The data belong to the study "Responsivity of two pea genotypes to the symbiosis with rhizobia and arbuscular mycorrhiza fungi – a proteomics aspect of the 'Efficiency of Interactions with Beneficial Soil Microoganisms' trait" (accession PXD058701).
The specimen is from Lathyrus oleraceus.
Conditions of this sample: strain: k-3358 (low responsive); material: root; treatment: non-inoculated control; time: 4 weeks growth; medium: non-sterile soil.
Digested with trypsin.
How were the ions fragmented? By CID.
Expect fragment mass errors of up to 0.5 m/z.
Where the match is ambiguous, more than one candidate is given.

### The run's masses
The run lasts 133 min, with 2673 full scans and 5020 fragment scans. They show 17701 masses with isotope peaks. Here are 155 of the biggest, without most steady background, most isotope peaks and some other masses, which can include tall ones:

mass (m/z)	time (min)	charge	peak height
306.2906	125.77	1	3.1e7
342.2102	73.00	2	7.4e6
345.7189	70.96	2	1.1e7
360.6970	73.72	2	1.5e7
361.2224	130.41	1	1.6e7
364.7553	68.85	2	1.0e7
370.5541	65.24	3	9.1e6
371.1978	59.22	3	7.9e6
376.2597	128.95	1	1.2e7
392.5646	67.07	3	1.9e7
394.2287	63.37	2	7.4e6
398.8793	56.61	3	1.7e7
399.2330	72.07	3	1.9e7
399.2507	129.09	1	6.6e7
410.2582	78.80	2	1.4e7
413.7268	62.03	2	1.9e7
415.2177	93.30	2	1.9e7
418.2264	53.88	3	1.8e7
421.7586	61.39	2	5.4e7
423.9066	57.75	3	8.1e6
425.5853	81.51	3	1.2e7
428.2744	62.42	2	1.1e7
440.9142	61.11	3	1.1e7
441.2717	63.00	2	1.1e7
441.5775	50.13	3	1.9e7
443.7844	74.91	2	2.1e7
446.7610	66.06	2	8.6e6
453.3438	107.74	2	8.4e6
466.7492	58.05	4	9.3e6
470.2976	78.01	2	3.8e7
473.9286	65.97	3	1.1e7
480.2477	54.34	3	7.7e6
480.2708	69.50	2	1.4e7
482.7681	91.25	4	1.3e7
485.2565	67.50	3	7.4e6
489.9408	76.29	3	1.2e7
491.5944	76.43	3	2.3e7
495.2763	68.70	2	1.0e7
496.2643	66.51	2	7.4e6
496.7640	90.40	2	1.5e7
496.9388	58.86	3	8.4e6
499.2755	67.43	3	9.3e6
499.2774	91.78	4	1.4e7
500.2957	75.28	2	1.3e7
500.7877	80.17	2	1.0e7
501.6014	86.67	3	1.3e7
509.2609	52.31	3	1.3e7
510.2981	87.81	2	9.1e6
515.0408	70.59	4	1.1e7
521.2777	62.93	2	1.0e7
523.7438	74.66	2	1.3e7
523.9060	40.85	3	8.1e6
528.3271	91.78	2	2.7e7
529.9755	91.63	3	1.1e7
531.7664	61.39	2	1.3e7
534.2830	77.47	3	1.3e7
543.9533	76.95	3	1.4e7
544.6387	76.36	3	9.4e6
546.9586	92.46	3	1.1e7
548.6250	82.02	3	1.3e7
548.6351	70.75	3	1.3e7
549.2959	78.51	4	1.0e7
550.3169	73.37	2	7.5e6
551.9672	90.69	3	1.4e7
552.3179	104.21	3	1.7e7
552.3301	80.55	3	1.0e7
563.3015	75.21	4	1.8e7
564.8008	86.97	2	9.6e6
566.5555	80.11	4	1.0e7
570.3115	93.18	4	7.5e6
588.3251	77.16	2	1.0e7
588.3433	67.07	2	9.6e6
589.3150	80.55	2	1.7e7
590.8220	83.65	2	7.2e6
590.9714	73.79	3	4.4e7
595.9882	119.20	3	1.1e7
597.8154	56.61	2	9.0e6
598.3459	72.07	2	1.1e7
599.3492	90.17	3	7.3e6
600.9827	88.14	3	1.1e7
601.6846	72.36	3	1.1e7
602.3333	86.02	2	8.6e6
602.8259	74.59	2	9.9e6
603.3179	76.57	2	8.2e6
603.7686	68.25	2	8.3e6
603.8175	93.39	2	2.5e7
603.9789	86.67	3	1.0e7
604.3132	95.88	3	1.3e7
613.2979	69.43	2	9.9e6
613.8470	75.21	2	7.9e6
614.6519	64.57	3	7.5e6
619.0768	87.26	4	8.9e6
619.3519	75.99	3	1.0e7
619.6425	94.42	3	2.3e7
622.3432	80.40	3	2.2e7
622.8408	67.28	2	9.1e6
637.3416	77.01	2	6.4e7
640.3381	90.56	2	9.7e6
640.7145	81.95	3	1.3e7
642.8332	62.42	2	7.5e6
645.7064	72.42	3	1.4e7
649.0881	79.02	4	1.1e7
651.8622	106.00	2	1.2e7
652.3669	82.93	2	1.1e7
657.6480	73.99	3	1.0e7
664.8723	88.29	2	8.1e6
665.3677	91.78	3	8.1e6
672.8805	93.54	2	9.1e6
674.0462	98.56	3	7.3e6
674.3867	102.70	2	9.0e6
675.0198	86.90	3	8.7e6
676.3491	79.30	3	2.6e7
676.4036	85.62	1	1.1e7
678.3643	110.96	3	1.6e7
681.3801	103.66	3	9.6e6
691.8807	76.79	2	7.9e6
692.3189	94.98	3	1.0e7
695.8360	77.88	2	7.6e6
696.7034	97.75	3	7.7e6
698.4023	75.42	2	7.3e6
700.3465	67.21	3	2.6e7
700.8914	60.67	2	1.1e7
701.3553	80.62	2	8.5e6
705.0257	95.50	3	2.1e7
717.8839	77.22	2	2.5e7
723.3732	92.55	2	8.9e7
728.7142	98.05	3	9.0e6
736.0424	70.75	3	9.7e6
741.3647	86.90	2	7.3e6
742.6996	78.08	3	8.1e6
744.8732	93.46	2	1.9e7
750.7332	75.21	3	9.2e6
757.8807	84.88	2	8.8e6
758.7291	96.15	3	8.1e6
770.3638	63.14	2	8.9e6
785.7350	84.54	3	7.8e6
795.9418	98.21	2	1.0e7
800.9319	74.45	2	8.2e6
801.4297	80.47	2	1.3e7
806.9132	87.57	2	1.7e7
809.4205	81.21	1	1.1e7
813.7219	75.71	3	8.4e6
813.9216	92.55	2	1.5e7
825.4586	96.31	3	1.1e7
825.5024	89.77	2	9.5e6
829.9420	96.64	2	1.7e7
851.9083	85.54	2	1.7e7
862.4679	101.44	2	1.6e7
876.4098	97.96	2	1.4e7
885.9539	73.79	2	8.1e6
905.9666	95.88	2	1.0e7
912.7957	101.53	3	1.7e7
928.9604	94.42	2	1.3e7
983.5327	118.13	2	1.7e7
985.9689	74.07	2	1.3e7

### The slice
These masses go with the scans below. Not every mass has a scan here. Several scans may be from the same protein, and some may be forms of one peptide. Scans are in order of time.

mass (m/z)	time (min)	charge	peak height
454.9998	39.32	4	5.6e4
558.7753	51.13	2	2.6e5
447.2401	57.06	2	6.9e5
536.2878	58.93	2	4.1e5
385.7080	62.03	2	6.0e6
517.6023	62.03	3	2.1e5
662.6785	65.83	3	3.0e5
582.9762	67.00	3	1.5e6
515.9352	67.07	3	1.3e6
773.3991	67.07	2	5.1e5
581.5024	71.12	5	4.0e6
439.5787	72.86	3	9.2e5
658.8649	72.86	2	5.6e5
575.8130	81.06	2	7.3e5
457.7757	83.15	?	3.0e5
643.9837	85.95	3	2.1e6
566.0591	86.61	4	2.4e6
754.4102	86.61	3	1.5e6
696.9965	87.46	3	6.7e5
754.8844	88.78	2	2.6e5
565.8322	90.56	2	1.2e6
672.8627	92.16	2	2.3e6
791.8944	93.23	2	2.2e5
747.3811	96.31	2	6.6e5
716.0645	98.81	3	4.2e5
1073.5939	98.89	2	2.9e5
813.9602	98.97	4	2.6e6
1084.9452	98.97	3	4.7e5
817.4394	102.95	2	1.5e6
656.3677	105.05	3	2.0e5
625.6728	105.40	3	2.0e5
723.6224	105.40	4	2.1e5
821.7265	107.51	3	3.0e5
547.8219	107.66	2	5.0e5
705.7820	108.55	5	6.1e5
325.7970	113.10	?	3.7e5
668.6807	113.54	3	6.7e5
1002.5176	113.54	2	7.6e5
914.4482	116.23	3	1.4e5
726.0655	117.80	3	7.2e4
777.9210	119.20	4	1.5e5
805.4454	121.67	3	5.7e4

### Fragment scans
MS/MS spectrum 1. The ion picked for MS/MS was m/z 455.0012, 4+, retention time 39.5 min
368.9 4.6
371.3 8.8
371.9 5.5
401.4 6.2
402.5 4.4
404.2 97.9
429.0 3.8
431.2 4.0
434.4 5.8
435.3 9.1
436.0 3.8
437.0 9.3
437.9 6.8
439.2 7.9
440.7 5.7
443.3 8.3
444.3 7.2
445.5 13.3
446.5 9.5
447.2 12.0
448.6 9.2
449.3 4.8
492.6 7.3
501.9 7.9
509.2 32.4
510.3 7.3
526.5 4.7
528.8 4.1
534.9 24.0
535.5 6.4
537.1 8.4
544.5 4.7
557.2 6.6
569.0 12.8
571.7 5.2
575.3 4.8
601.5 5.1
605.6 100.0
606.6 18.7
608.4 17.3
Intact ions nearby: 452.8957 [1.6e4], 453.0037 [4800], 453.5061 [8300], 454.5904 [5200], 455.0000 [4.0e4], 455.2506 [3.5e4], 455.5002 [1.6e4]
Candidate: HASAAAVPESSKPRPGVR
How sure: very likely, 90%
Interpreted peaks:
m/z 605.6: y11 2+
m/z 404.2: y11 3+
m/z 537.1: y16 3+
m/z 509.2: b6
m/z 569.0: b12 2+
m/z 608.4: b7 or b13-H2O 2+
m/z 510.3: b6 isotope

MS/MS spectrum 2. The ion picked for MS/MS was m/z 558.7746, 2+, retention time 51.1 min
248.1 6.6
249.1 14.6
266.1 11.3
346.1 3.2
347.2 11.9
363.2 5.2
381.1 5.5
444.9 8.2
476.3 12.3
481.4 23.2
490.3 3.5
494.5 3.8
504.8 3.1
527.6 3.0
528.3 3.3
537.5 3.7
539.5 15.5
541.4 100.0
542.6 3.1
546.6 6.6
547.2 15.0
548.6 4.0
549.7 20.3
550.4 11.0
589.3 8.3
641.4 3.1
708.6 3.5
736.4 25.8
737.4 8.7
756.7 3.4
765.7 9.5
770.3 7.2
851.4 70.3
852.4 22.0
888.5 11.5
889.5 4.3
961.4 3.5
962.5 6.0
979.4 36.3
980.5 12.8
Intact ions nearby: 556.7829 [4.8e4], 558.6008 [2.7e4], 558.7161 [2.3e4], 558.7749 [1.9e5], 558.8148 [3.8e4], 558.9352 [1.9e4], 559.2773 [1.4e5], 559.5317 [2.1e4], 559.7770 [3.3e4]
Candidate: HQDFIEATR
How sure: near certain, 99%
Interpreted peaks:
m/z 347.2: y3
m/z 476.3: y4
m/z 589.3: y5
m/z 736.4: y6
m/z 851.4: y7
m/z 979.4: y8
m/z 490.3: y8 2+
m/z 266.1: b2
m/z 381.1: b3
m/z 528.3: b4
m/z 641.4: b5
m/z 770.3: b6
m/z 961.4: y8-H2O
m/z 962.5: y8-NH3
m/z 481.4: y8-H2O 2+
m/z 248.1: b2-H2O
m/z 249.1: b2-NH3
m/z 363.2: b3-H2O
m/z 549.7: parent-H2O 2+
m/z 737.4: y6 isotope
m/z 852.4: y7 isotope
m/z 980.5: y8 isotope

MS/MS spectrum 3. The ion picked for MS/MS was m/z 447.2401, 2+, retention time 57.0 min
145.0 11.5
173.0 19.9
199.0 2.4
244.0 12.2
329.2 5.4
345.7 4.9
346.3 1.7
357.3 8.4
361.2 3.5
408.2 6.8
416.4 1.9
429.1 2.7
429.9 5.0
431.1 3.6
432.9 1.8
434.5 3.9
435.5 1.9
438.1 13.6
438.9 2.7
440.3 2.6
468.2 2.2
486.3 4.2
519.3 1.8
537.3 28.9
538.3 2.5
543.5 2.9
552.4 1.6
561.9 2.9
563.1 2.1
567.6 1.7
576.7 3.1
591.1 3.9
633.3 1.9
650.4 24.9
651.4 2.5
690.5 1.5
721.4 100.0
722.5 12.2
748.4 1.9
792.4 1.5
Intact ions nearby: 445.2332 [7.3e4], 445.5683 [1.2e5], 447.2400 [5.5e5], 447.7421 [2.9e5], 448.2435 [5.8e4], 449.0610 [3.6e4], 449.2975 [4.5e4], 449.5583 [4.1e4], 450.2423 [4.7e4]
Candidate: TAAIEFNK
How sure: near certain, 99%
Interpreted peaks:
m/z 408.2: y3
m/z 537.3: y4
m/z 650.4: y5
m/z 721.4: y6
m/z 361.2: y6 2+
m/z 173.0: b2
m/z 244.0: b3
m/z 357.3: b4
m/z 486.3: b5
m/z 519.3: y4-H2O
m/z 468.2: b5-H2O
m/z 145.0: a2
m/z 329.2: a4
m/z 438.1: parent-H2O 2+
m/z 538.3: y4 isotope
m/z 651.4: y5 isotope
m/z 722.5: y6 isotope

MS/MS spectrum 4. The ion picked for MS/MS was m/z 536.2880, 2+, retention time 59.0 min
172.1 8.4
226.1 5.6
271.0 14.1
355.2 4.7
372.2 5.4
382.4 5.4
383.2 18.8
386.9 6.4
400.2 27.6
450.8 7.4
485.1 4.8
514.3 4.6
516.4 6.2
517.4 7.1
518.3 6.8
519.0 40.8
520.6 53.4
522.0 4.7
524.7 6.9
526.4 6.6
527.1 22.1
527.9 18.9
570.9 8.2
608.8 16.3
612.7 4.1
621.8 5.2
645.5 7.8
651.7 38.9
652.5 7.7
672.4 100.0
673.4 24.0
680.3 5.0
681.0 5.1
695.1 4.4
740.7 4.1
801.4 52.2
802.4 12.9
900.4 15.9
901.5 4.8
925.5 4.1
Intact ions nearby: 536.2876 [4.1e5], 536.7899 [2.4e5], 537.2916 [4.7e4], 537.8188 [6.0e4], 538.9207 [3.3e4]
Candidate: GNVEPDTVLK
How sure: near certain, 99%
Interpreted peaks:
m/z 672.4: y6
m/z 801.4: y7
m/z 900.4: y8
m/z 450.8: y8 2+
m/z 172.1: b2
m/z 271.0: b3
m/z 400.2: b4
m/z 925.5: b9
m/z 383.2: b4-NH3
m/z 372.2: a4
m/z 527.1: parent-H2O 2+
m/z 673.4: y6 isotope
m/z 802.4: y7 isotope
m/z 901.5: y8 isotope

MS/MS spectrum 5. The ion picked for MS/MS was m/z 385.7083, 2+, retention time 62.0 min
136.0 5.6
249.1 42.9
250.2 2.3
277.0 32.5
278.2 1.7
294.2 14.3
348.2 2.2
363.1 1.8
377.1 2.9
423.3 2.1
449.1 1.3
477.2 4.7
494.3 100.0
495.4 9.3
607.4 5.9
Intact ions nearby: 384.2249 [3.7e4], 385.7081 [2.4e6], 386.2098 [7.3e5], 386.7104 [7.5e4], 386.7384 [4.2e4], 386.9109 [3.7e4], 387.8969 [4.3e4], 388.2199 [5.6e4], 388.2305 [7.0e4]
Candidate: not identified

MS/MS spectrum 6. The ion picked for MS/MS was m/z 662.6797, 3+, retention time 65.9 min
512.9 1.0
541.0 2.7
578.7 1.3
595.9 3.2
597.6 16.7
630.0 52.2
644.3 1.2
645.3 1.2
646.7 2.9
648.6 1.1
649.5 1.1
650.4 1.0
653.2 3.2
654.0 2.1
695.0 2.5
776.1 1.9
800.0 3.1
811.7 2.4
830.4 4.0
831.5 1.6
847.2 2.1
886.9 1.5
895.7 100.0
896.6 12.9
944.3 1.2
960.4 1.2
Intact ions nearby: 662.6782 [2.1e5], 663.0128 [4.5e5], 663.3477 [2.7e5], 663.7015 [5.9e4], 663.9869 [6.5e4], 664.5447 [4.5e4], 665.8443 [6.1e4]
Candidate: VPPAANQVELHPGWQQSK
How sure: very likely, 90%
Interpreted peaks:
m/z 830.4: y7
m/z 541.0: y9 2+
m/z 811.7: y14 2+
m/z 847.2: y15 2+
m/z 895.7: y16 2+
m/z 597.6: y16 3+
m/z 630.0: y17 3+
m/z 831.5: y7 isotope

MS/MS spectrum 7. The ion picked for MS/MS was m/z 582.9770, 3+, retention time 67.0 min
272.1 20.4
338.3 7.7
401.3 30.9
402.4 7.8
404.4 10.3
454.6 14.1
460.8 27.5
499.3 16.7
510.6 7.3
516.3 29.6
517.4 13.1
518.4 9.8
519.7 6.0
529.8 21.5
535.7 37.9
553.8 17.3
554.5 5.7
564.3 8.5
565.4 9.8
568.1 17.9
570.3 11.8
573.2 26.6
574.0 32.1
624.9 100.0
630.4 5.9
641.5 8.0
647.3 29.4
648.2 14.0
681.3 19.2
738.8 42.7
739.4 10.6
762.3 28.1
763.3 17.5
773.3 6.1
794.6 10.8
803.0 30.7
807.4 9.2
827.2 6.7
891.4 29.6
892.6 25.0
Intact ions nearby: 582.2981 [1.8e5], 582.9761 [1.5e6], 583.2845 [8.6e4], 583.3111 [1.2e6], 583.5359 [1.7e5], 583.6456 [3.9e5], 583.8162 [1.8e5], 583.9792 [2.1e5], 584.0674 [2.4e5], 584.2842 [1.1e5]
Candidate: AAQDIAAADLPSTHPIR
How sure: near certain, 99%
Interpreted peaks:
m/z 807.4: y7
m/z 404.4: y7 2+
m/z 460.8: y8 2+
m/z 624.9: y12 2+
m/z 681.3: y13 2+
m/z 738.8: y14 2+
m/z 803.0: y15 2+
m/z 535.7: y15 3+
m/z 499.3: b5
m/z 570.3: b6
m/z 641.5: b7
m/z 827.2: b9
m/z 519.7: b11 2+
m/z 553.8: y10 2+ or b12-H2O 2+

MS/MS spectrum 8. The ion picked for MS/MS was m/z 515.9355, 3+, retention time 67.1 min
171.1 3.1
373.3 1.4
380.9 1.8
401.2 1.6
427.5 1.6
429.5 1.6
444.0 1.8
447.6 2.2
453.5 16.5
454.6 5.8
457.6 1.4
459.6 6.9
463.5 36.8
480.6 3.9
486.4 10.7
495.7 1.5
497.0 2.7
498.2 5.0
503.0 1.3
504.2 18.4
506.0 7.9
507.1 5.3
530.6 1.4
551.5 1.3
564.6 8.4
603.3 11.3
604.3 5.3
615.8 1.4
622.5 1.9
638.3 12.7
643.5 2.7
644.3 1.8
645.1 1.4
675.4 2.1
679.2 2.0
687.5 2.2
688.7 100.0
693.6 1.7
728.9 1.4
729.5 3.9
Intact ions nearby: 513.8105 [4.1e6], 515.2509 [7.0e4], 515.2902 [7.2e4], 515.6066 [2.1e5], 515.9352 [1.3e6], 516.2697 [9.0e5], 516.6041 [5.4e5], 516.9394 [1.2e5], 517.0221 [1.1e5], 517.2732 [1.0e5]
Candidate: AVTFSDLHTEQGIK
How sure: near certain, 99%
Interpreted peaks:
m/z 675.4: y6
m/z 463.5: y8 2+
m/z 564.6: y10 2+
m/z 638.3: y11 2+
m/z 688.7: y12 2+
m/z 171.1: b2
m/z 603.3: b6-H2O
m/z 486.4: y13-H2O 3+ or b9 2+
m/z 604.3: b6-H2O isotope

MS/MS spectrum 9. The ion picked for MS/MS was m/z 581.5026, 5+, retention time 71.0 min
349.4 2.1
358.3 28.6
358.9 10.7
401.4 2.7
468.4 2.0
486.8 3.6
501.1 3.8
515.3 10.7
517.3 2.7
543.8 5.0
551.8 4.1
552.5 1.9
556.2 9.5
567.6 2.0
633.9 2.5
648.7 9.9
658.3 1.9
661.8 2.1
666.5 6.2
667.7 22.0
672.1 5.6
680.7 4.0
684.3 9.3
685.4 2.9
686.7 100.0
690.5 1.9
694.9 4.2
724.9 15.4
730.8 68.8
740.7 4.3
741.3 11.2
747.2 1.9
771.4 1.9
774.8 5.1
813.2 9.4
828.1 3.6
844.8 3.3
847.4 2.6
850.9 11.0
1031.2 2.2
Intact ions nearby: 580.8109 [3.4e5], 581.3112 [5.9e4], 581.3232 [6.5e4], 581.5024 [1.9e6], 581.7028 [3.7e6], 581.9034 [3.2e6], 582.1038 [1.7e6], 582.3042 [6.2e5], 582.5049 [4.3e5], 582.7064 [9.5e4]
Candidate: no peptide assigned

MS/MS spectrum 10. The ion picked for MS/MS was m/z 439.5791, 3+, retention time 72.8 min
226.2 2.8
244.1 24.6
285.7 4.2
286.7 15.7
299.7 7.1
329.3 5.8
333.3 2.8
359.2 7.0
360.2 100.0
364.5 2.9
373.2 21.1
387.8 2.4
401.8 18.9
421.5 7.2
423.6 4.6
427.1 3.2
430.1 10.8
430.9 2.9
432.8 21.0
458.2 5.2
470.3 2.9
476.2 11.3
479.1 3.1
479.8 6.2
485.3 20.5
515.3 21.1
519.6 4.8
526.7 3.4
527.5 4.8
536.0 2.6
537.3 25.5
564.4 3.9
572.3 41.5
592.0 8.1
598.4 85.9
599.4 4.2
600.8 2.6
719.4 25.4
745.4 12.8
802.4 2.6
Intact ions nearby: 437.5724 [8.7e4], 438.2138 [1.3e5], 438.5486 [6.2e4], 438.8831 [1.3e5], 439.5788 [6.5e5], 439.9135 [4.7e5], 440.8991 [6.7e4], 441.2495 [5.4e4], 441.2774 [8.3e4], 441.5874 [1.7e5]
Candidate: KGGELIFGGVDPK
How sure: near certain, 99%
Interpreted peaks:
m/z 244.1: y2
m/z 359.2: y3
m/z 458.2: y4
m/z 515.3: y5
m/z 572.3: y6
m/z 286.7: y6 2+
m/z 719.4: y7
m/z 360.2: y7 2+
m/z 485.3: b5
m/z 598.4: b6
m/z 299.7: b6 2+
m/z 745.4: b7
m/z 373.2: b7 2+
m/z 802.4: b8
m/z 401.8: b8 2+
m/z 430.1: b9 2+
m/z 479.8: b10 2+
m/z 537.3: b11 2+
m/z 599.4: b6 isotope

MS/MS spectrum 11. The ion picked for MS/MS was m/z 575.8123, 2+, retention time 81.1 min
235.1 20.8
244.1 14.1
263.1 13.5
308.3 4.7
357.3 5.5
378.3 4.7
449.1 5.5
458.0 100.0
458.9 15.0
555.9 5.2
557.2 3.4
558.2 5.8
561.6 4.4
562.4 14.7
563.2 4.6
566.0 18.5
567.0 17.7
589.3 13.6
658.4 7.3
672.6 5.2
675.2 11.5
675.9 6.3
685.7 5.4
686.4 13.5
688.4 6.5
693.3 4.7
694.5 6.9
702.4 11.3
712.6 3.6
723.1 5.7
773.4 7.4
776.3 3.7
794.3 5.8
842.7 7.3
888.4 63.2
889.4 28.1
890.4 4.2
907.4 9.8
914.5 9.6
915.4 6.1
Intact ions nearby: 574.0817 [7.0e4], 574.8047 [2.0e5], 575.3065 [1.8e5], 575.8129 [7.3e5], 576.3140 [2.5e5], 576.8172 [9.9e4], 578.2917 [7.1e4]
Candidate: YVDAIMTIPK
How sure: near certain, 99%
Interpreted peaks:
m/z 244.1: y2
m/z 357.3: y3
m/z 589.3: y5
m/z 702.4: y6
m/z 773.4: y7
m/z 888.4: y8
m/z 263.1: b2
m/z 449.1: b4
m/z 693.3: b6
m/z 794.3: b7
m/z 907.4: b8
m/z 675.2: b6-H2O
m/z 776.3: b7-H2O
m/z 235.1: a2

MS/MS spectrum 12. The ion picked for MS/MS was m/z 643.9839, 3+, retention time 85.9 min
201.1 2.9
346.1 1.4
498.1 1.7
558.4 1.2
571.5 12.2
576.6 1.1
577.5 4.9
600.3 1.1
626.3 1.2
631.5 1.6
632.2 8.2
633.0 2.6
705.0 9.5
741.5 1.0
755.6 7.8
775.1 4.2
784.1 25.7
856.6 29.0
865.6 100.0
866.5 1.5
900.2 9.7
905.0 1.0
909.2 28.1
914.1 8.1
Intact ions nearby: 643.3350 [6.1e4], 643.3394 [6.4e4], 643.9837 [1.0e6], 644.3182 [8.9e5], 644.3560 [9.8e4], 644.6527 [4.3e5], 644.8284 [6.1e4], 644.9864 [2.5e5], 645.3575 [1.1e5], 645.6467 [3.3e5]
Candidate: ISYGTGSISGFFSQDHVK
How sure: near certain, 99%
Interpreted peaks:
m/z 705.0: y13 2+
m/z 755.6: y14 2+
m/z 784.1: y15 2+
m/z 865.6: y16 2+
m/z 577.5: y16 3+
m/z 909.2: y17 2+
m/z 201.1: b2
m/z 856.6: y16-H2O 2+
m/z 571.5: y16-H2O 3+
m/z 900.2: y17-H2O 2+

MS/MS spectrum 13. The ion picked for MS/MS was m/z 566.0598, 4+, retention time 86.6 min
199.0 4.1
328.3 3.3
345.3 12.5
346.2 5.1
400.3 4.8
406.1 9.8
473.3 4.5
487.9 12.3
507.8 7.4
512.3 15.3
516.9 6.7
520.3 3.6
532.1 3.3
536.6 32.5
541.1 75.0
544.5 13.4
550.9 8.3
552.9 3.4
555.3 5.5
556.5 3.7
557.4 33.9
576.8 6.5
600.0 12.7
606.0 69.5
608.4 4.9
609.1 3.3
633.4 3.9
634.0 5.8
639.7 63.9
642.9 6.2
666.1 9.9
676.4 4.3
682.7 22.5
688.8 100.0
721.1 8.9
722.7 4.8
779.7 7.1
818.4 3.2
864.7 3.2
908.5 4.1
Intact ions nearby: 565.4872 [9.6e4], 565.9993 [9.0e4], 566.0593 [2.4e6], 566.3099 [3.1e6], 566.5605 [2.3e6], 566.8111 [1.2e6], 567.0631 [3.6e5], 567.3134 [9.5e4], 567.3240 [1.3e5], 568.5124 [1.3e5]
Candidate: TPFTSGLNLDKIGVETDKLGR
How sure: near certain, 99%
Interpreted peaks:
m/z 473.3: y4
m/z 487.9: y9 2+
m/z 544.5: y10 2+
m/z 608.4: y11 2+
m/z 406.1: y11 3+
m/z 666.1: y12 2+
m/z 779.7: y14 2+
m/z 864.7: y16 2+
m/z 606.0: y17 3+
m/z 688.8: y19 3+
m/z 721.1: y20 3+
m/z 199.0: b2
m/z 345.3: y3 or y6 2+
m/z 639.7: y18 3+ or b18 3+
m/z 682.7: y19-H2O 3+ or y19-NH3 3+

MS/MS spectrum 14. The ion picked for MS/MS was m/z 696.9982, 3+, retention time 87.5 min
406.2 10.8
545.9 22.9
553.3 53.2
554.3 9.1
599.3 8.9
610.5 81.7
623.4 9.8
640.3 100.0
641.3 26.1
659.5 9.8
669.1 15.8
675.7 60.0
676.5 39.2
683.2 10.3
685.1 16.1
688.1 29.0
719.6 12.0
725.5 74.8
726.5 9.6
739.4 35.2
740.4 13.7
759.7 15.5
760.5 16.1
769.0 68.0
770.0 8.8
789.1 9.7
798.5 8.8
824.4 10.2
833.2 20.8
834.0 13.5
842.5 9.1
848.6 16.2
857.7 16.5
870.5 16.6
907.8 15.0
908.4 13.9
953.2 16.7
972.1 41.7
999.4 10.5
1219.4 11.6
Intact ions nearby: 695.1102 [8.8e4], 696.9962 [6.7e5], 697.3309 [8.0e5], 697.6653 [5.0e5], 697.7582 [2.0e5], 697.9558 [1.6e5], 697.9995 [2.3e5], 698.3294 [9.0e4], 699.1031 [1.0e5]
Candidate: LAEQAERYEEMVSFMQK
How sure: near certain, 99%
Interpreted peaks:
m/z 406.2: y3
m/z 553.3: y4
m/z 640.3: y5
m/z 739.4: y6
m/z 870.5: y7
m/z 999.4: y8
m/z 789.1: y12 2+
m/z 824.4: y13 2+
m/z 953.2: y15 2+
m/z 659.5: y16 3+
m/z 798.5: b7
m/z 545.9: b9 2+
m/z 1219.4: b10
m/z 610.5: b10 2+
m/z 675.7: b11 2+
m/z 725.5: b12 2+
m/z 769.0: b13 2+
m/z 842.5: b14 2+
m/z 907.8: b15 2+
m/z 972.1: b16 2+
m/z 623.4: y5-NH3
m/z 554.3: y4 isotope
m/z 641.3: y5 isotope
m/z 740.4: y6 isotope

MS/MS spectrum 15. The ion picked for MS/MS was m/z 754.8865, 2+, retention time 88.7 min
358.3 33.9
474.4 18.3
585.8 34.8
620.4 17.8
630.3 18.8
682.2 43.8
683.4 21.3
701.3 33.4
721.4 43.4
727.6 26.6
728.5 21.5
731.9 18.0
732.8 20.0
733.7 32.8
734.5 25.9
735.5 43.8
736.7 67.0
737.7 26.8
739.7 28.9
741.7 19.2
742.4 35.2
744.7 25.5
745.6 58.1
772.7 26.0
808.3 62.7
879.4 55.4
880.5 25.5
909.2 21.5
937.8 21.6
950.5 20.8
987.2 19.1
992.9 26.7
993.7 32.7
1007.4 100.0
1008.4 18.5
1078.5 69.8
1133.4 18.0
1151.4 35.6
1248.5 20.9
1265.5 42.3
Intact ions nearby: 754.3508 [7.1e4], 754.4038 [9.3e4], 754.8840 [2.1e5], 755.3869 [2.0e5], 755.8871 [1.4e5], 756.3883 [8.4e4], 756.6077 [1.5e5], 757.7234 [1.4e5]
Candidate: FIGIAGAASTMMNPK
How sure: near certain, 99%
Interpreted peaks:
m/z 358.3: y3
m/z 620.4: y5
m/z 721.4: y6
m/z 808.3: y7
m/z 879.4: y8
m/z 950.5: y9
m/z 1007.4: y10
m/z 1078.5: y11
m/z 630.3: b7
m/z 701.3: b8
m/z 1151.4: b12
m/z 1265.5: b13
m/z 1133.4: b12-H2O
m/z 474.4: a5
m/z 1248.5: y13 or b13-NH3
m/z 745.6: parent-H2O 2+
m/z 880.5: y8 isotope
m/z 1008.4: y10 isotope

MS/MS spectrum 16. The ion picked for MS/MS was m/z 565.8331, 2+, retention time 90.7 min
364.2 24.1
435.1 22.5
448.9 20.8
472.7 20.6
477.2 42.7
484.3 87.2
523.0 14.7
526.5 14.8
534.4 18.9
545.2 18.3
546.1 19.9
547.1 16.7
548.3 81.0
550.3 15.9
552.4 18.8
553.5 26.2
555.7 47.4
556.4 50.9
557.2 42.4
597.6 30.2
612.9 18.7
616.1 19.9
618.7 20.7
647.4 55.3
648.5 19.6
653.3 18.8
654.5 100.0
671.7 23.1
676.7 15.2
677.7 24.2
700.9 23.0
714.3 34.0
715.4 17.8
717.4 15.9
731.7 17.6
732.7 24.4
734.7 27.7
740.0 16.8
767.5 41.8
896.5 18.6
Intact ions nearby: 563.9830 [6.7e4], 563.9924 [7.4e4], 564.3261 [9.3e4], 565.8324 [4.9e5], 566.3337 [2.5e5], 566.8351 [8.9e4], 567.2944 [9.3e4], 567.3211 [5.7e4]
Candidate: AYEIGLPVIR
How sure: near certain, 99%
Interpreted peaks:
m/z 484.3: y4
m/z 597.6: y5
m/z 654.5: y6
m/z 767.5: y7
m/z 896.5: y8
m/z 448.9: y8 2+
m/z 364.2: b3
m/z 477.2: b4
m/z 534.4: b5
m/z 647.4: b6
m/z 556.4: parent-H2O 2+
m/z 648.5: b6 isotope

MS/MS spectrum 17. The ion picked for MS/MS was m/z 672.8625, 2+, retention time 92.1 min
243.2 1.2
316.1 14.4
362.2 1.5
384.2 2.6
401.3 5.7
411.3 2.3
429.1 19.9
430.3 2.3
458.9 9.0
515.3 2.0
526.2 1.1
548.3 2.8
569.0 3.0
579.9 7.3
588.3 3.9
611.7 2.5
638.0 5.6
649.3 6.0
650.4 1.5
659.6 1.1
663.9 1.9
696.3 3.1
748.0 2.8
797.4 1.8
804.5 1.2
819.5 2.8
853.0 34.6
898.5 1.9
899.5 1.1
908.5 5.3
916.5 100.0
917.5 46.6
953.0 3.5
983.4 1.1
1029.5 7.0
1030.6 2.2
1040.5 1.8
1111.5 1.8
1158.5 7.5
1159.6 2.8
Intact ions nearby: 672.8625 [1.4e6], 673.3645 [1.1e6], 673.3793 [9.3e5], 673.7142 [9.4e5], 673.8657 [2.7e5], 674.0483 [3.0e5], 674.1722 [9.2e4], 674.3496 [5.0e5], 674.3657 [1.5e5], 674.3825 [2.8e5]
Candidate: SVEIPGLTWGASK
How sure: near certain, 99%
Interpreted peaks:
m/z 362.2: y4
m/z 548.3: y5
m/z 649.3: y6
m/z 819.5: y8
m/z 916.5: y9
m/z 458.9: y9 2+
m/z 1029.5: y10
m/z 515.3: y10 2+
m/z 1158.5: y11
m/z 579.9: y11 2+
m/z 316.1: b3
m/z 429.1: b4
m/z 526.2: b5
m/z 696.3: b7
m/z 797.4: b8
m/z 1040.5: b10
m/z 1111.5: b11
m/z 411.3: b4-H2O
m/z 430.3: b4 isotope
m/z 650.4: y6 isotope
m/z 917.5: y9 isotope
m/z 1030.6: y10 isotope
m/z 1159.6: y11 isotope

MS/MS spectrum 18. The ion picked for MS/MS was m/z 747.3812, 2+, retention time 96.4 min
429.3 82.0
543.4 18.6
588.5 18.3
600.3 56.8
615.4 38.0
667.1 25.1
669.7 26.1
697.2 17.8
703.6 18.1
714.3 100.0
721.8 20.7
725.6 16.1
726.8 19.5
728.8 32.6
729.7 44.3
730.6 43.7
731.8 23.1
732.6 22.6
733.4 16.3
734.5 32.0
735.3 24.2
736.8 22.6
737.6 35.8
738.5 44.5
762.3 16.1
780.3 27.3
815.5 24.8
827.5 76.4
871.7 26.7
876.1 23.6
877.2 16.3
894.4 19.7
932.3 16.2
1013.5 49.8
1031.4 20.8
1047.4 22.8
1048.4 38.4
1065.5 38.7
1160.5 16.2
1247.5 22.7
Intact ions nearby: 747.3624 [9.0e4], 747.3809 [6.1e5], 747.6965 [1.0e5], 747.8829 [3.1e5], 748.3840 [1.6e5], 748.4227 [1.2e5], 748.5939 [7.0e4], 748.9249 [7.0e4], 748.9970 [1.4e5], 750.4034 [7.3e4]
Candidate: VFSFWLNGNPNAK
How sure: near certain, 99%
Interpreted peaks:
m/z 429.3: y4
m/z 543.4: y5
m/z 600.3: y6
m/z 714.3: y7
m/z 827.5: y8
m/z 1013.5: y9
m/z 1160.5: y10
m/z 1247.5: y11
m/z 667.1: b5
m/z 780.3: b6
m/z 894.4: b7
m/z 1065.5: b9
m/z 697.2: y7-NH3
m/z 762.3: b6-H2O
m/z 1047.4: b9-H2O
m/z 738.5: parent-H2O 2+

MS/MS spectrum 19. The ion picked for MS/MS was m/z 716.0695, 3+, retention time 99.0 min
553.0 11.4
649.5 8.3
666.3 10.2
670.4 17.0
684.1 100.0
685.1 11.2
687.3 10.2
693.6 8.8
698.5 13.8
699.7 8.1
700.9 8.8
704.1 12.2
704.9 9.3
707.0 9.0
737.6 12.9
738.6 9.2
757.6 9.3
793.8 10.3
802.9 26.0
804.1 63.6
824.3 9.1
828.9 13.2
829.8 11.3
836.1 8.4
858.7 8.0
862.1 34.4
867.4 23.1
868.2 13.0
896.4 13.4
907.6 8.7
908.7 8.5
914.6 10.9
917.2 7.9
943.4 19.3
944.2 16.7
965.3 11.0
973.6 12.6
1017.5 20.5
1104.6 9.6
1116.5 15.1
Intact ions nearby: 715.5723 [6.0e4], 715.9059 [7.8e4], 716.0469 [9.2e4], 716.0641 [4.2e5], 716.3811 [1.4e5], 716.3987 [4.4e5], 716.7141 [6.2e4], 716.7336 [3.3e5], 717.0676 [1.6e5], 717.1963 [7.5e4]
Candidate: SILVEPTGGNTGIGLAYIAATK
How sure: very likely, 90%
Interpreted peaks:
m/z 666.3: y6
m/z 907.6: y9
m/z 704.1: y15 2+
m/z 802.9: y17 2+
m/z 867.4: y18 2+
m/z 917.2: y19 2+
m/z 973.6: y20 2+
m/z 914.6: b19 2+
m/z 858.7: y18-H2O 2+

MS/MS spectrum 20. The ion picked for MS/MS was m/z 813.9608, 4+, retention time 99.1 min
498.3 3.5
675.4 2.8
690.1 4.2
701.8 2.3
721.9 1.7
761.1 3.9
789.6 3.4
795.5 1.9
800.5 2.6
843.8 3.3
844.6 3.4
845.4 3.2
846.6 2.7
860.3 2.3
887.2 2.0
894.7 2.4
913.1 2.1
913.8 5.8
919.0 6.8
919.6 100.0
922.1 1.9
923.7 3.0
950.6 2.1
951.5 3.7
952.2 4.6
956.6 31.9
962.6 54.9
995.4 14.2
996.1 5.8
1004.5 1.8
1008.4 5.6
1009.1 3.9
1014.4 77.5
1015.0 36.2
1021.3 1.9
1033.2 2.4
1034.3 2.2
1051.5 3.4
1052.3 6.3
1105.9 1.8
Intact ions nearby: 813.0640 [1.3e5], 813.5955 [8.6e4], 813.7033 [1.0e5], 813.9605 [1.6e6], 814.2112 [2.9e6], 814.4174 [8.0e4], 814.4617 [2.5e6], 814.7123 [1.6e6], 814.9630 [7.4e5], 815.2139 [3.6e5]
Candidate: VIGVEPLESNILSGGTPRPHIIQGIGAGFVPK
How sure: very likely, 90%
Interpreted peaks:
m/z 675.4: y7
m/z 894.7: y17 2+
m/z 951.5: y19 2+
m/z 919.6: y27 3+
m/z 962.6: y28 3+
m/z 1014.4: y30 3+
m/z 498.3: b5
m/z 995.4: y20 2+ or y29 3+

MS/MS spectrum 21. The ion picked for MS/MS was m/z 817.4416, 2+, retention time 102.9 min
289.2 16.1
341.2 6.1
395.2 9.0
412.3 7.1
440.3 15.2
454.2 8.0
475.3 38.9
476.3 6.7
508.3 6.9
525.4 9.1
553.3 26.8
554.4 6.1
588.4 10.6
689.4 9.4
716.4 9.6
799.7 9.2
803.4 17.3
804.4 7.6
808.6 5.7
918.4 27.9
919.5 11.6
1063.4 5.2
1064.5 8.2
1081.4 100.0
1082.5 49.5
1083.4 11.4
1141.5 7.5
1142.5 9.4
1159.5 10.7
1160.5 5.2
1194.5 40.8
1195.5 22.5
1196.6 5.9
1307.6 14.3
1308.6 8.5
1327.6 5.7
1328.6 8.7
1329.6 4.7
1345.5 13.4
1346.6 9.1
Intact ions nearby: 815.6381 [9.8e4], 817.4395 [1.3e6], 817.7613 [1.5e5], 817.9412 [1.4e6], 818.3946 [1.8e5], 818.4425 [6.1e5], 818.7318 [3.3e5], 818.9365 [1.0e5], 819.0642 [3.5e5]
Candidate: VGGLLIYDNTLWGGR
How sure: near certain, 99%
Interpreted peaks:
m/z 289.2: y3
m/z 475.3: y4
m/z 588.4: y5
m/z 689.4: y6
m/z 803.4: y7
m/z 918.4: y8
m/z 1081.4: y9
m/z 1194.5: y10
m/z 1307.6: y11
m/z 440.3: b5
m/z 553.3: b6
m/z 716.4: b7
m/z 1159.5: b11
m/z 1345.5: b12
m/z 1063.4: y9-H2O
m/z 1064.5: y9-NH3
m/z 1141.5: b11-H2O
m/z 1142.5: b11-NH3
m/z 1327.6: b12-H2O
m/z 412.3: a5
m/z 525.4: a6
m/z 808.6: parent-H2O 2+
m/z 476.3: y4 isotope
m/z 554.4: b6 isotope
m/z 804.4: y7 isotope
m/z 919.5: y8 isotope
m/z 1082.5: y9 isotope
m/z 1160.5: b11 isotope
m/z 1195.5: y10 isotope
m/z 1308.6: y11 isotope
m/z 1346.6: b12 isotope

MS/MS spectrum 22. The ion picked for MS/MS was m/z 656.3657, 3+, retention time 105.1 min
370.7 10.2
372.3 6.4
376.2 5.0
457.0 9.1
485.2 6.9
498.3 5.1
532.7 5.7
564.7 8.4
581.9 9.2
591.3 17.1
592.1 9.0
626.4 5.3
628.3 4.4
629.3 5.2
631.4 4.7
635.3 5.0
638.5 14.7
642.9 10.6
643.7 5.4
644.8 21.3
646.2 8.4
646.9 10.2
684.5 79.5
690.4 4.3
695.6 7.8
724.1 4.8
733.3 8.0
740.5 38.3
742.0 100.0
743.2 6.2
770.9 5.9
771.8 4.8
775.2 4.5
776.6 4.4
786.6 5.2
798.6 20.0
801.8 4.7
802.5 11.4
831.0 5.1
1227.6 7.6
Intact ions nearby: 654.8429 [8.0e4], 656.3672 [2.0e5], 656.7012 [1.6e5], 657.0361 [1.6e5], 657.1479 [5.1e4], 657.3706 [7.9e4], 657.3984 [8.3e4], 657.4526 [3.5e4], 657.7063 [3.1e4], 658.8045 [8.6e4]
Candidate: (-17.03)-QLFIDGEWRVPILNKR
How sure: near certain, 99%
Interpreted peaks:
m/z 740.5: y6
m/z 370.7: y6 2+
m/z 498.3: y8 2+
m/z 591.3: y9 2+
m/z 684.5: y11 2+
m/z 457.0: y11 3+
m/z 742.0: y12 2+
m/z 798.6: y13 2+
m/z 581.9: y14 3+
m/z 372.3: b3
m/z 485.2: b4
m/z 786.6: b7
m/z 564.7: b9 2+
m/z 1227.6: b10
m/z 626.4: y5-NH3
m/z 646.9: y10-H2O 2+
m/z 629.3: a6

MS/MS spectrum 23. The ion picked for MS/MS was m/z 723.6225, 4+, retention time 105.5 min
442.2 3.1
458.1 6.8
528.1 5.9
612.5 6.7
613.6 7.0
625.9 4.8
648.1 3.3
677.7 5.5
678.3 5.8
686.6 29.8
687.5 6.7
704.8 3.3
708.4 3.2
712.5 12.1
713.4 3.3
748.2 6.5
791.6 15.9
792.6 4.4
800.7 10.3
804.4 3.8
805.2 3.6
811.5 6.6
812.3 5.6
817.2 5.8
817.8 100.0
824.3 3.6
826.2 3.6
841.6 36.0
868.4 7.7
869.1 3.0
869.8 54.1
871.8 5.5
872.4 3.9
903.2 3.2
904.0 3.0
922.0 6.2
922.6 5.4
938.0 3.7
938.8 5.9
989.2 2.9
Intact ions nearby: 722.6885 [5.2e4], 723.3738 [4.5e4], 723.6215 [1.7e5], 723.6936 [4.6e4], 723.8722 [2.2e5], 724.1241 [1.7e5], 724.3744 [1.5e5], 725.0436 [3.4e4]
Candidate: LAAGEPDFDTPAVIAEAGINAIREGHTR
How sure: very likely, 90%
Interpreted peaks:
m/z 868.4: y7
m/z 712.5: y13 2+
m/z 817.8: y23 3+
m/z 442.2: b5

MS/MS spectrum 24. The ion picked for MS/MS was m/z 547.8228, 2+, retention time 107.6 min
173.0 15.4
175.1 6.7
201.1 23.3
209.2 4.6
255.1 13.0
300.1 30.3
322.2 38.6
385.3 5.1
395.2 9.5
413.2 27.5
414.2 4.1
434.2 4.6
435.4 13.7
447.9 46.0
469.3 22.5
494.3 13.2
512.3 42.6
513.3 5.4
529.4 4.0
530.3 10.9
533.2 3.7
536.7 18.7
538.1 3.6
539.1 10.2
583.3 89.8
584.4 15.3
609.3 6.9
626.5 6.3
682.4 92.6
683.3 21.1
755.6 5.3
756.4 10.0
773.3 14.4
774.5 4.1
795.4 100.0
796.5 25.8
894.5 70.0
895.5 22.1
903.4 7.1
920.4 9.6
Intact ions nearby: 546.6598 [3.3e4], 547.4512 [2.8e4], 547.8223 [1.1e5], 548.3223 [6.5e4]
Candidate: SLVLVNFFR
How sure: near certain, 99%
Interpreted peaks:
m/z 175.1: y1
m/z 322.2: y2
m/z 469.3: y3
m/z 583.3: y4
m/z 682.4: y5
m/z 795.4: y6
m/z 894.5: y7
m/z 447.9: y7 2+
m/z 201.1: b2
m/z 300.1: b3
m/z 413.2: b4
m/z 512.3: b5
m/z 626.5: b6
m/z 773.3: b7
m/z 920.4: b8
m/z 395.2: b4-H2O
m/z 494.3: b5-H2O
m/z 609.3: b6-NH3
m/z 756.4: b7-NH3
m/z 903.4: b8-NH3
m/z 173.0: a2
m/z 385.3: a4
m/z 539.1: parent-H2O 2+
m/z 414.2: b4 isotope
m/z 513.3: b5 isotope
m/z 584.4: y4 isotope
m/z 683.3: y5 isotope
m/z 774.5: b7 isotope
m/z 796.5: y6 isotope
m/z 895.5: y7 isotope

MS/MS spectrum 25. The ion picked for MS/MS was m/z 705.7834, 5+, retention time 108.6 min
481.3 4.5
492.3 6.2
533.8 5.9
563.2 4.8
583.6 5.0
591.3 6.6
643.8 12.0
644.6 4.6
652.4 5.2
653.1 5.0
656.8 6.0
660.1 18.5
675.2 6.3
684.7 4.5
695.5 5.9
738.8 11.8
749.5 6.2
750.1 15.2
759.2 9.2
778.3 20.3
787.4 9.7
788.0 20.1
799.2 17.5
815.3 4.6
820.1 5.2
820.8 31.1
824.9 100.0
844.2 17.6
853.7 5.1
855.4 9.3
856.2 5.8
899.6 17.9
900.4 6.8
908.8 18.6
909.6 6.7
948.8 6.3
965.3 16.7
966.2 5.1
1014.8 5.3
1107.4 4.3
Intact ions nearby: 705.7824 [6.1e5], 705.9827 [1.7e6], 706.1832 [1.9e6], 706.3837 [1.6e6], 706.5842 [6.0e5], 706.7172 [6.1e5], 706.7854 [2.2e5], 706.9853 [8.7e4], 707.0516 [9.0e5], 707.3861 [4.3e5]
Candidate: not identified

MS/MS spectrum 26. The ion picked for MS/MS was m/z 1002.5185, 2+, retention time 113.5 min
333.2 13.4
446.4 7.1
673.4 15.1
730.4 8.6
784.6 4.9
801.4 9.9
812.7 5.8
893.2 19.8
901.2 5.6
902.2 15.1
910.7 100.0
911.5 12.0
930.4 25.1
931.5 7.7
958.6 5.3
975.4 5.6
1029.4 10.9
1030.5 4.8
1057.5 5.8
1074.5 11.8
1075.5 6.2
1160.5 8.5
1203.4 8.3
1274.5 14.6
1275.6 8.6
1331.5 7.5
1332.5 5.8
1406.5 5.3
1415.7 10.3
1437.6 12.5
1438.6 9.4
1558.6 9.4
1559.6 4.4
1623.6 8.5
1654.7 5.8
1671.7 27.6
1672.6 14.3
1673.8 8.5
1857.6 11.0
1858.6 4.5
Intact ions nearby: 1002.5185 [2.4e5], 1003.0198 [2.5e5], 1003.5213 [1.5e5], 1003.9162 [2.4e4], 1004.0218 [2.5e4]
Candidate: ALPVWYNMVEQNLIGEK
How sure: near certain, 99%
Interpreted peaks:
m/z 333.2: y3
m/z 446.4: y4
m/z 673.4: y6
m/z 801.4: y7
m/z 930.4: y8
m/z 1029.4: y9
m/z 1160.5: y10
m/z 1274.5: y11
m/z 1437.6: y12
m/z 1623.6: y13
m/z 812.7: y13 2+
m/z 910.7: y15 2+
m/z 730.4: b6
m/z 975.4: b8
m/z 1074.5: b9
m/z 1203.4: b10
m/z 1331.5: b11
m/z 1558.6: b13
m/z 1671.7: b14
m/z 1857.6: b16
m/z 901.2: y15-H2O 2+
m/z 1057.5: b9-NH3
m/z 1654.7: b14-NH3
m/z 931.5: y8 isotope
m/z 1030.5: y9 isotope
m/z 1075.5: b9 isotope
m/z 1275.6: y11 isotope
m/z 1332.5: b11 isotope
m/z 1438.6: y12 isotope
m/z 1559.6: b13 isotope
m/z 1672.6: b14 isotope
m/z 1858.6: b16 isotope

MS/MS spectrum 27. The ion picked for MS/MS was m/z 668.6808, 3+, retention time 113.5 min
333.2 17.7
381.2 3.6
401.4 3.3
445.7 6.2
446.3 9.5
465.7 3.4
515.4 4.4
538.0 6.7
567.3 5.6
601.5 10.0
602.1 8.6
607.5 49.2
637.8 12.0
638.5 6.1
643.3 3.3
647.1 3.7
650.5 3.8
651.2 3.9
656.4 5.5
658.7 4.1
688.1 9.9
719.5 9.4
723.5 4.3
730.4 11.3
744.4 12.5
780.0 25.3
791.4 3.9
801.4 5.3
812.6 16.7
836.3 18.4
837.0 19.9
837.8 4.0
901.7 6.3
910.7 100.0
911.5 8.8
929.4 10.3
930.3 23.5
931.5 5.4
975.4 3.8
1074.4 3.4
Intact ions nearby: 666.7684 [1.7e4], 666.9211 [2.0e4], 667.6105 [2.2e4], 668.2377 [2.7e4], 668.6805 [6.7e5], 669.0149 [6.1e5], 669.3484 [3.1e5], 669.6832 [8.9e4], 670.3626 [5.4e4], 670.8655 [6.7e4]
The same neutral mass as scan 26, in a different charge state and at about the same time. The peaks in common include scan 26's b6, b8, y3, y4, y7, y13 2+ and y15 2+.
Candidate: ALPVWYNMVEQNLIGEK
How sure: near certain, 99%
Interpreted peaks:
m/z 333.2: y3
m/z 446.3: y4
m/z 801.4: y7
m/z 401.4: y7 2+
m/z 465.7: y8 2+
m/z 515.4: y9 2+
m/z 637.8: y11 2+
m/z 719.5: y12 2+
m/z 812.6: y13 2+
m/z 910.7: y15 2+
m/z 381.2: b4
m/z 567.3: b5
m/z 730.4: b6
m/z 975.4: b8
m/z 538.0: b9 2+
m/z 723.5: b12 2+
m/z 780.0: b13 2+
m/z 836.3: b14 2+
m/z 929.4: b16 2+
m/z 656.4: y6-NH3

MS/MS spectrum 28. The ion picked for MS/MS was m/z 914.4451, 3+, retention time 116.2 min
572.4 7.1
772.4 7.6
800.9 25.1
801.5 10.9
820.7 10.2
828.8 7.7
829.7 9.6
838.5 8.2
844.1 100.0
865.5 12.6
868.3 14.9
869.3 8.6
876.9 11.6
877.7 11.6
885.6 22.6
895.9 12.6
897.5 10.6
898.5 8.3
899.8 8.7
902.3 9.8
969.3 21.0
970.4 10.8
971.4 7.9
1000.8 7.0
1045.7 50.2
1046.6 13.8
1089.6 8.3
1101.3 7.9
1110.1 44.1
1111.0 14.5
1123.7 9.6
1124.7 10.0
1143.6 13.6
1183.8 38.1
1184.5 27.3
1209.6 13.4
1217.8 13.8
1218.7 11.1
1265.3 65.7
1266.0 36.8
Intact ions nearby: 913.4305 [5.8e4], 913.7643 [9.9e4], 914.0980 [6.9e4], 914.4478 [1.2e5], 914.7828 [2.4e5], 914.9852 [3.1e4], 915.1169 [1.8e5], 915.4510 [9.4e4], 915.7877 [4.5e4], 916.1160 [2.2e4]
Candidate: IVYFEDMNEGLESAPAAFVGLFHGK
How sure: very likely, 90%
Interpreted peaks:
m/z 1143.6: y11
m/z 572.4: y11 2+
m/z 772.4: y15 2+
m/z 800.9: y16 2+
m/z 865.5: y17 2+
m/z 1045.7: y20 2+
m/z 1110.1: y21 2+
m/z 1183.8: y22 2+
m/z 1265.3: y23 2+
m/z 844.1: y23 3+
m/z 876.9: y24 3+

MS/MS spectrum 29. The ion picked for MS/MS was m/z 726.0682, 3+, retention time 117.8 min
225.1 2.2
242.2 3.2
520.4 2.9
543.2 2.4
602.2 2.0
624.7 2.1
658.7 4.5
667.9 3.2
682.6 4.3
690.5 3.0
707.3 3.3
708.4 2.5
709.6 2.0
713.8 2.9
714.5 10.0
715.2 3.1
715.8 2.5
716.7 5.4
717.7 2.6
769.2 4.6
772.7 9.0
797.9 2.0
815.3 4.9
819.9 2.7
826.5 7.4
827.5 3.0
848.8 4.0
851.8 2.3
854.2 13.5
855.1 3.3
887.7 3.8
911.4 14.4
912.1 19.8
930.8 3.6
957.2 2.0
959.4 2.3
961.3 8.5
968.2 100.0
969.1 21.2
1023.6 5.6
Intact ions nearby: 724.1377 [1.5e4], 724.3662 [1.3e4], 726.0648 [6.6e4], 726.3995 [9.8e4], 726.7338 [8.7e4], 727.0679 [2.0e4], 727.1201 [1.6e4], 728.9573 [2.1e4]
Candidate: LQLDYLDLYLVHFPVATR
How sure: near certain, 99%
Interpreted peaks:
m/z 543.2: y5
m/z 690.5: y6
m/z 520.4: y9 2+
m/z 658.7: y11 2+
m/z 715.8: y12 2+
m/z 772.7: y13 2+
m/z 854.2: y14 2+
m/z 911.4: y15 2+
m/z 968.2: y16 2+
m/z 242.2: b2
m/z 225.1: b2-NH3

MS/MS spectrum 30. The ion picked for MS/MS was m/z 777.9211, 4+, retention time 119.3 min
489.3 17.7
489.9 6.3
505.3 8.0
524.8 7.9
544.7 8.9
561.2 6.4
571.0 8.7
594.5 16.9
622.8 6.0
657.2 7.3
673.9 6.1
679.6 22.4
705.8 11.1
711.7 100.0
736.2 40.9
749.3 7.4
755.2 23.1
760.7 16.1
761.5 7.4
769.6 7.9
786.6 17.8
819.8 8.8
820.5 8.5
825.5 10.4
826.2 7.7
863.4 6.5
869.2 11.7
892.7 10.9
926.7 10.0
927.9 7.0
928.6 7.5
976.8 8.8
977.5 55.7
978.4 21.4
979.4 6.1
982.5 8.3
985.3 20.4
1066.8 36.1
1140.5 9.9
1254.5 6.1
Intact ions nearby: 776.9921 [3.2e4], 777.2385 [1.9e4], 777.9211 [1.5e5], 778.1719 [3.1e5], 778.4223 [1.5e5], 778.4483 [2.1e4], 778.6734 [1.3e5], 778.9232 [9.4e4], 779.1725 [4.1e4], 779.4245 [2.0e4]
Candidate: SHVLREPIGVVGLITPWNYPMLMATWK
How sure: near certain, 99%
Interpreted peaks:
m/z 505.3: y4
m/z 749.3: y6
m/z 977.5: y8
m/z 489.3: y8 2+
m/z 1140.5: y9
m/z 571.0: y9 2+
m/z 1254.5: y10
m/z 769.6: y12 2+
m/z 819.8: y13 2+
m/z 544.7: b10 2+
m/z 594.5: b11 2+
m/z 622.8: b12 2+
m/z 679.6: b13 2+
m/z 736.2: b14 2+
m/z 786.6: b15 2+
m/z 524.8: b15 3+
m/z 927.9: b17 2+
m/z 985.3: b18 2+
m/z 657.2: b18 3+
m/z 1066.8: b19 2+
m/z 711.7: b19 3+
m/z 825.5: b22 3+
m/z 892.7: b24 3+
m/z 863.4: y7-NH3
m/z 978.4: y8 isotope

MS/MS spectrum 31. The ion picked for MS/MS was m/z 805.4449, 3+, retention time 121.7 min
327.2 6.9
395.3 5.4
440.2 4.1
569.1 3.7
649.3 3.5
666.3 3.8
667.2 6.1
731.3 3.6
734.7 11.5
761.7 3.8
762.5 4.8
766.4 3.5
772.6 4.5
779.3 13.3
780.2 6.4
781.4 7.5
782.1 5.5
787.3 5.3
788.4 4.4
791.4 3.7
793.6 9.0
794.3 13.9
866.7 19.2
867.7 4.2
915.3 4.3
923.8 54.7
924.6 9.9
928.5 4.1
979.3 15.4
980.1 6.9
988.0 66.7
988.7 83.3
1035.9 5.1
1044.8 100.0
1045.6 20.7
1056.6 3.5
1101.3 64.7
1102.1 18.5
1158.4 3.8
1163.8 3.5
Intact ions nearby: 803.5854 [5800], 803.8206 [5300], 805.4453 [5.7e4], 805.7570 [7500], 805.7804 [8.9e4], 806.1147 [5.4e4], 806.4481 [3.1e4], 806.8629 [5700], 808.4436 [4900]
Candidate: VNLLENLGTQFEQWNLLVRK
How sure: near certain, 99%
Interpreted peaks:
m/z 928.5: y7
m/z 667.2: y10 2+
m/z 781.4: y12 2+
m/z 866.7: y14 2+
m/z 923.8: y15 2+
m/z 988.0: y16 2+
m/z 1044.8: y17 2+
m/z 1101.3: y18 2+
m/z 734.7: y18 3+
m/z 1158.4: y19 2+
m/z 327.2: b3
m/z 440.2: b4
m/z 569.1: b5
m/z 979.3: y16-H2O 2+
m/z 666.3: b6-NH3
m/z 779.3: b7-NH3
m/z 780.2: b7-NH3 isotope

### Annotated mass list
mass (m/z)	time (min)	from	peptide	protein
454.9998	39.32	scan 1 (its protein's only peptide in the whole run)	HASAAAVPESSKPRPGVR	Protein METHYLENE BLUE SENSITIVITY 1 (A0A9D5B342) (rests on one peptide)
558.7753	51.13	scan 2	HQDFIEATR	Aspartic proteinase (A0A9D4XQI1)
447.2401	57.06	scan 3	TAAIEFNK	Caffeoyl-CoA O-methyltransferase (A0A9D4YM77)
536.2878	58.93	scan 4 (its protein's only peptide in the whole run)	GNVEPDTVLK	HMA domain-containing protein (A0A9D4WDN4) (rests on one peptide)
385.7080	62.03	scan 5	unknown	-
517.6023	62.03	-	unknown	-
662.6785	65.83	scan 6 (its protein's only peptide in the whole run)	VPPAANQVELHPGWQQSK	NADPH-dependent aldo-keto reductase (A0A9D4W070) (rests on one peptide)
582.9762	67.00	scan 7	AAQDIAAADLPSTHPIR	14-3-3-like protein B (A0A9D5AG37)
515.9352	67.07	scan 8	AVTFSDLHTEQGIK	Translation elongation factor EF1B beta/delta subunit guanine nucleotide exchange domain-containing protein (A0A9D4Y628)
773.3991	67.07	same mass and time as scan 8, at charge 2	AVTFSDLHTEQGIK	Translation elongation factor EF1B beta/delta subunit guanine nucleotide exchange domain-containing protein (A0A9D4Y628)
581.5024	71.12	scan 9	unknown	-
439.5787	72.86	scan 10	KGGELIFGGVDPK	Aspartic proteinase (A0A9D4XQI1)
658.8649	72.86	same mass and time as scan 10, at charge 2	KGGELIFGGVDPK	Aspartic proteinase (A0A9D4XQI1)
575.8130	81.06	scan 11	YVDAIMTIPK	UDP-arabinopyranose mutase (A0A9D4Y4X1)
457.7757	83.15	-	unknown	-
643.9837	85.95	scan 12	ISYGTGSISGFFSQDHVK	Aspartic proteinase (A0A9D4XQI1)
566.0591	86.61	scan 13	TPFTSGLNLDKIGVETDKLGR	LPD
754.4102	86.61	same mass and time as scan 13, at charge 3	TPFTSGLNLDKIGVETDKLGR	LPD
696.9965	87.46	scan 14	LAEQAERYEEMVSFMQK	14-3-3-like protein B (A0A9D5AG37)
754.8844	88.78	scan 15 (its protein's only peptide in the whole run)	FIGIAGAASTMMNPK	Ig-like domain-containing protein (A0A9D4VYB9) (rests on one peptide)
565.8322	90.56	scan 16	AYEIGLPVIR	Caffeoyl-CoA O-methyltransferase (A0A9D4YM77)
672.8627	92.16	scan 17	SVEIPGLTWGASK	Translation elongation factor EF1B beta/delta subunit guanine nucleotide exchange domain-containing protein (A0A9D4Y628)
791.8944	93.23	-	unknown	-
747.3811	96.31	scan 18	VFSFWLNGNPNAK	Aspartic proteinase (A0A9D4XQI1)
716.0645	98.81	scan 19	SILVEPTGGNTGIGLAYIAATK	Cysteine synthase (A0A9D4VP43)
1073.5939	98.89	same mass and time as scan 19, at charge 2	SILVEPTGGNTGIGLAYIAATK	Cysteine synthase (A0A9D4VP43)
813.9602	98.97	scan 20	VIGVEPLESNILSGGTPRPHIIQGIGAGFVPK	Cysteine synthase (A0A9D4VP43)
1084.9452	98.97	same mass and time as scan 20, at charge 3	VIGVEPLESNILSGGTPRPHIIQGIGAGFVPK	Cysteine synthase (A0A9D4VP43)
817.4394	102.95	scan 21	VGGLLIYDNTLWGGR	Caffeoyl-CoA O-methyltransferase (A0A9D4YM77)
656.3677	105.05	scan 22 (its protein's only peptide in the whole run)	(-17.03)-QLFIDGEWRVPILNKR	AMADH1 (rests on one peptide)
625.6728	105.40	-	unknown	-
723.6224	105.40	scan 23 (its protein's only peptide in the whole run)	LAAGEPDFDTPAVIAEAGINAIREGHTR	Bifunctional aspartate aminotransferase and glutamate/aspartate-prephenate aminotransferase (A0A9D4VJ01) (rests on one peptide)
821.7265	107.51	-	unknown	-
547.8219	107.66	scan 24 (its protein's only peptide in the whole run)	SLVLVNFFR	Uncharacterized protein (A0A9D4YGR3) (rests on one peptide)
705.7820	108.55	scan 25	unknown	-
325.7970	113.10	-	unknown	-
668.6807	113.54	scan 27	ALPVWYNMVEQNLIGEK	Aspartic proteinase (A0A9D4XQI1)
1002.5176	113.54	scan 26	ALPVWYNMVEQNLIGEK	Aspartic proteinase (A0A9D4XQI1)
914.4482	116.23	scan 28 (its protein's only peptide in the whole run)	IVYFEDMNEGLESAPAAFVGLFHGK	Enoyl reductase (ER) domain-containing protein (A0A9D4Y3R0) (rests on one peptide)
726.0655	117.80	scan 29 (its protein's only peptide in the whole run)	LQLDYLDLYLVHFPVATR	NADP-dependent D-sorbitol-6-phosphate dehydrogenase (A0A9D4VRL4) (rests on one peptide)
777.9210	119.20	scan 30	SHVLREPIGVVGLITPWNYPMLMATWK	AMADH2
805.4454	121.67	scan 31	VNLLENLGTQFEQWNLLVRK	V-type proton ATPase subunit a (A0A9D4VTH7)

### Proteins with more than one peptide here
- Scans 2, 10, 12, 18, 26 and 27: 5 peptides of Aspartic proteinase (KIW84_030721, A0A9D4XQI1). These scans cover residues 146-163, 171-179 and 206-248 of its 509 residues.
- Scans 3, 16 and 21: 3 peptides of Caffeoyl-CoA O-methyltransferase (KIW84_011252, A0A9D4YM77). These scans cover residues 108-117, 174-188 and 205-212 of its 238 residues.
- Scans 7 and 14: 2 peptides of 14-3-3-like protein B (KIW84_051569, A0A9D5AG37). These scans cover residues 32-48 and 176-192 of its 264 residues.
- Scans 8 and 17: 2 peptides of Translation elongation factor EF1B beta/delta subunit guanine nucleotide exchange domain-containing protein (KIW84_020638, A0A9D4Y628). These scans cover residues 2-15 and 160-172 of its 224 residues.
- Scans 19 and 20: 2 peptides of Cysteine synthase (KIW84_073097, A0A9D4VP43). These scans cover residues 112-133 and 246-277 of its 366 residues.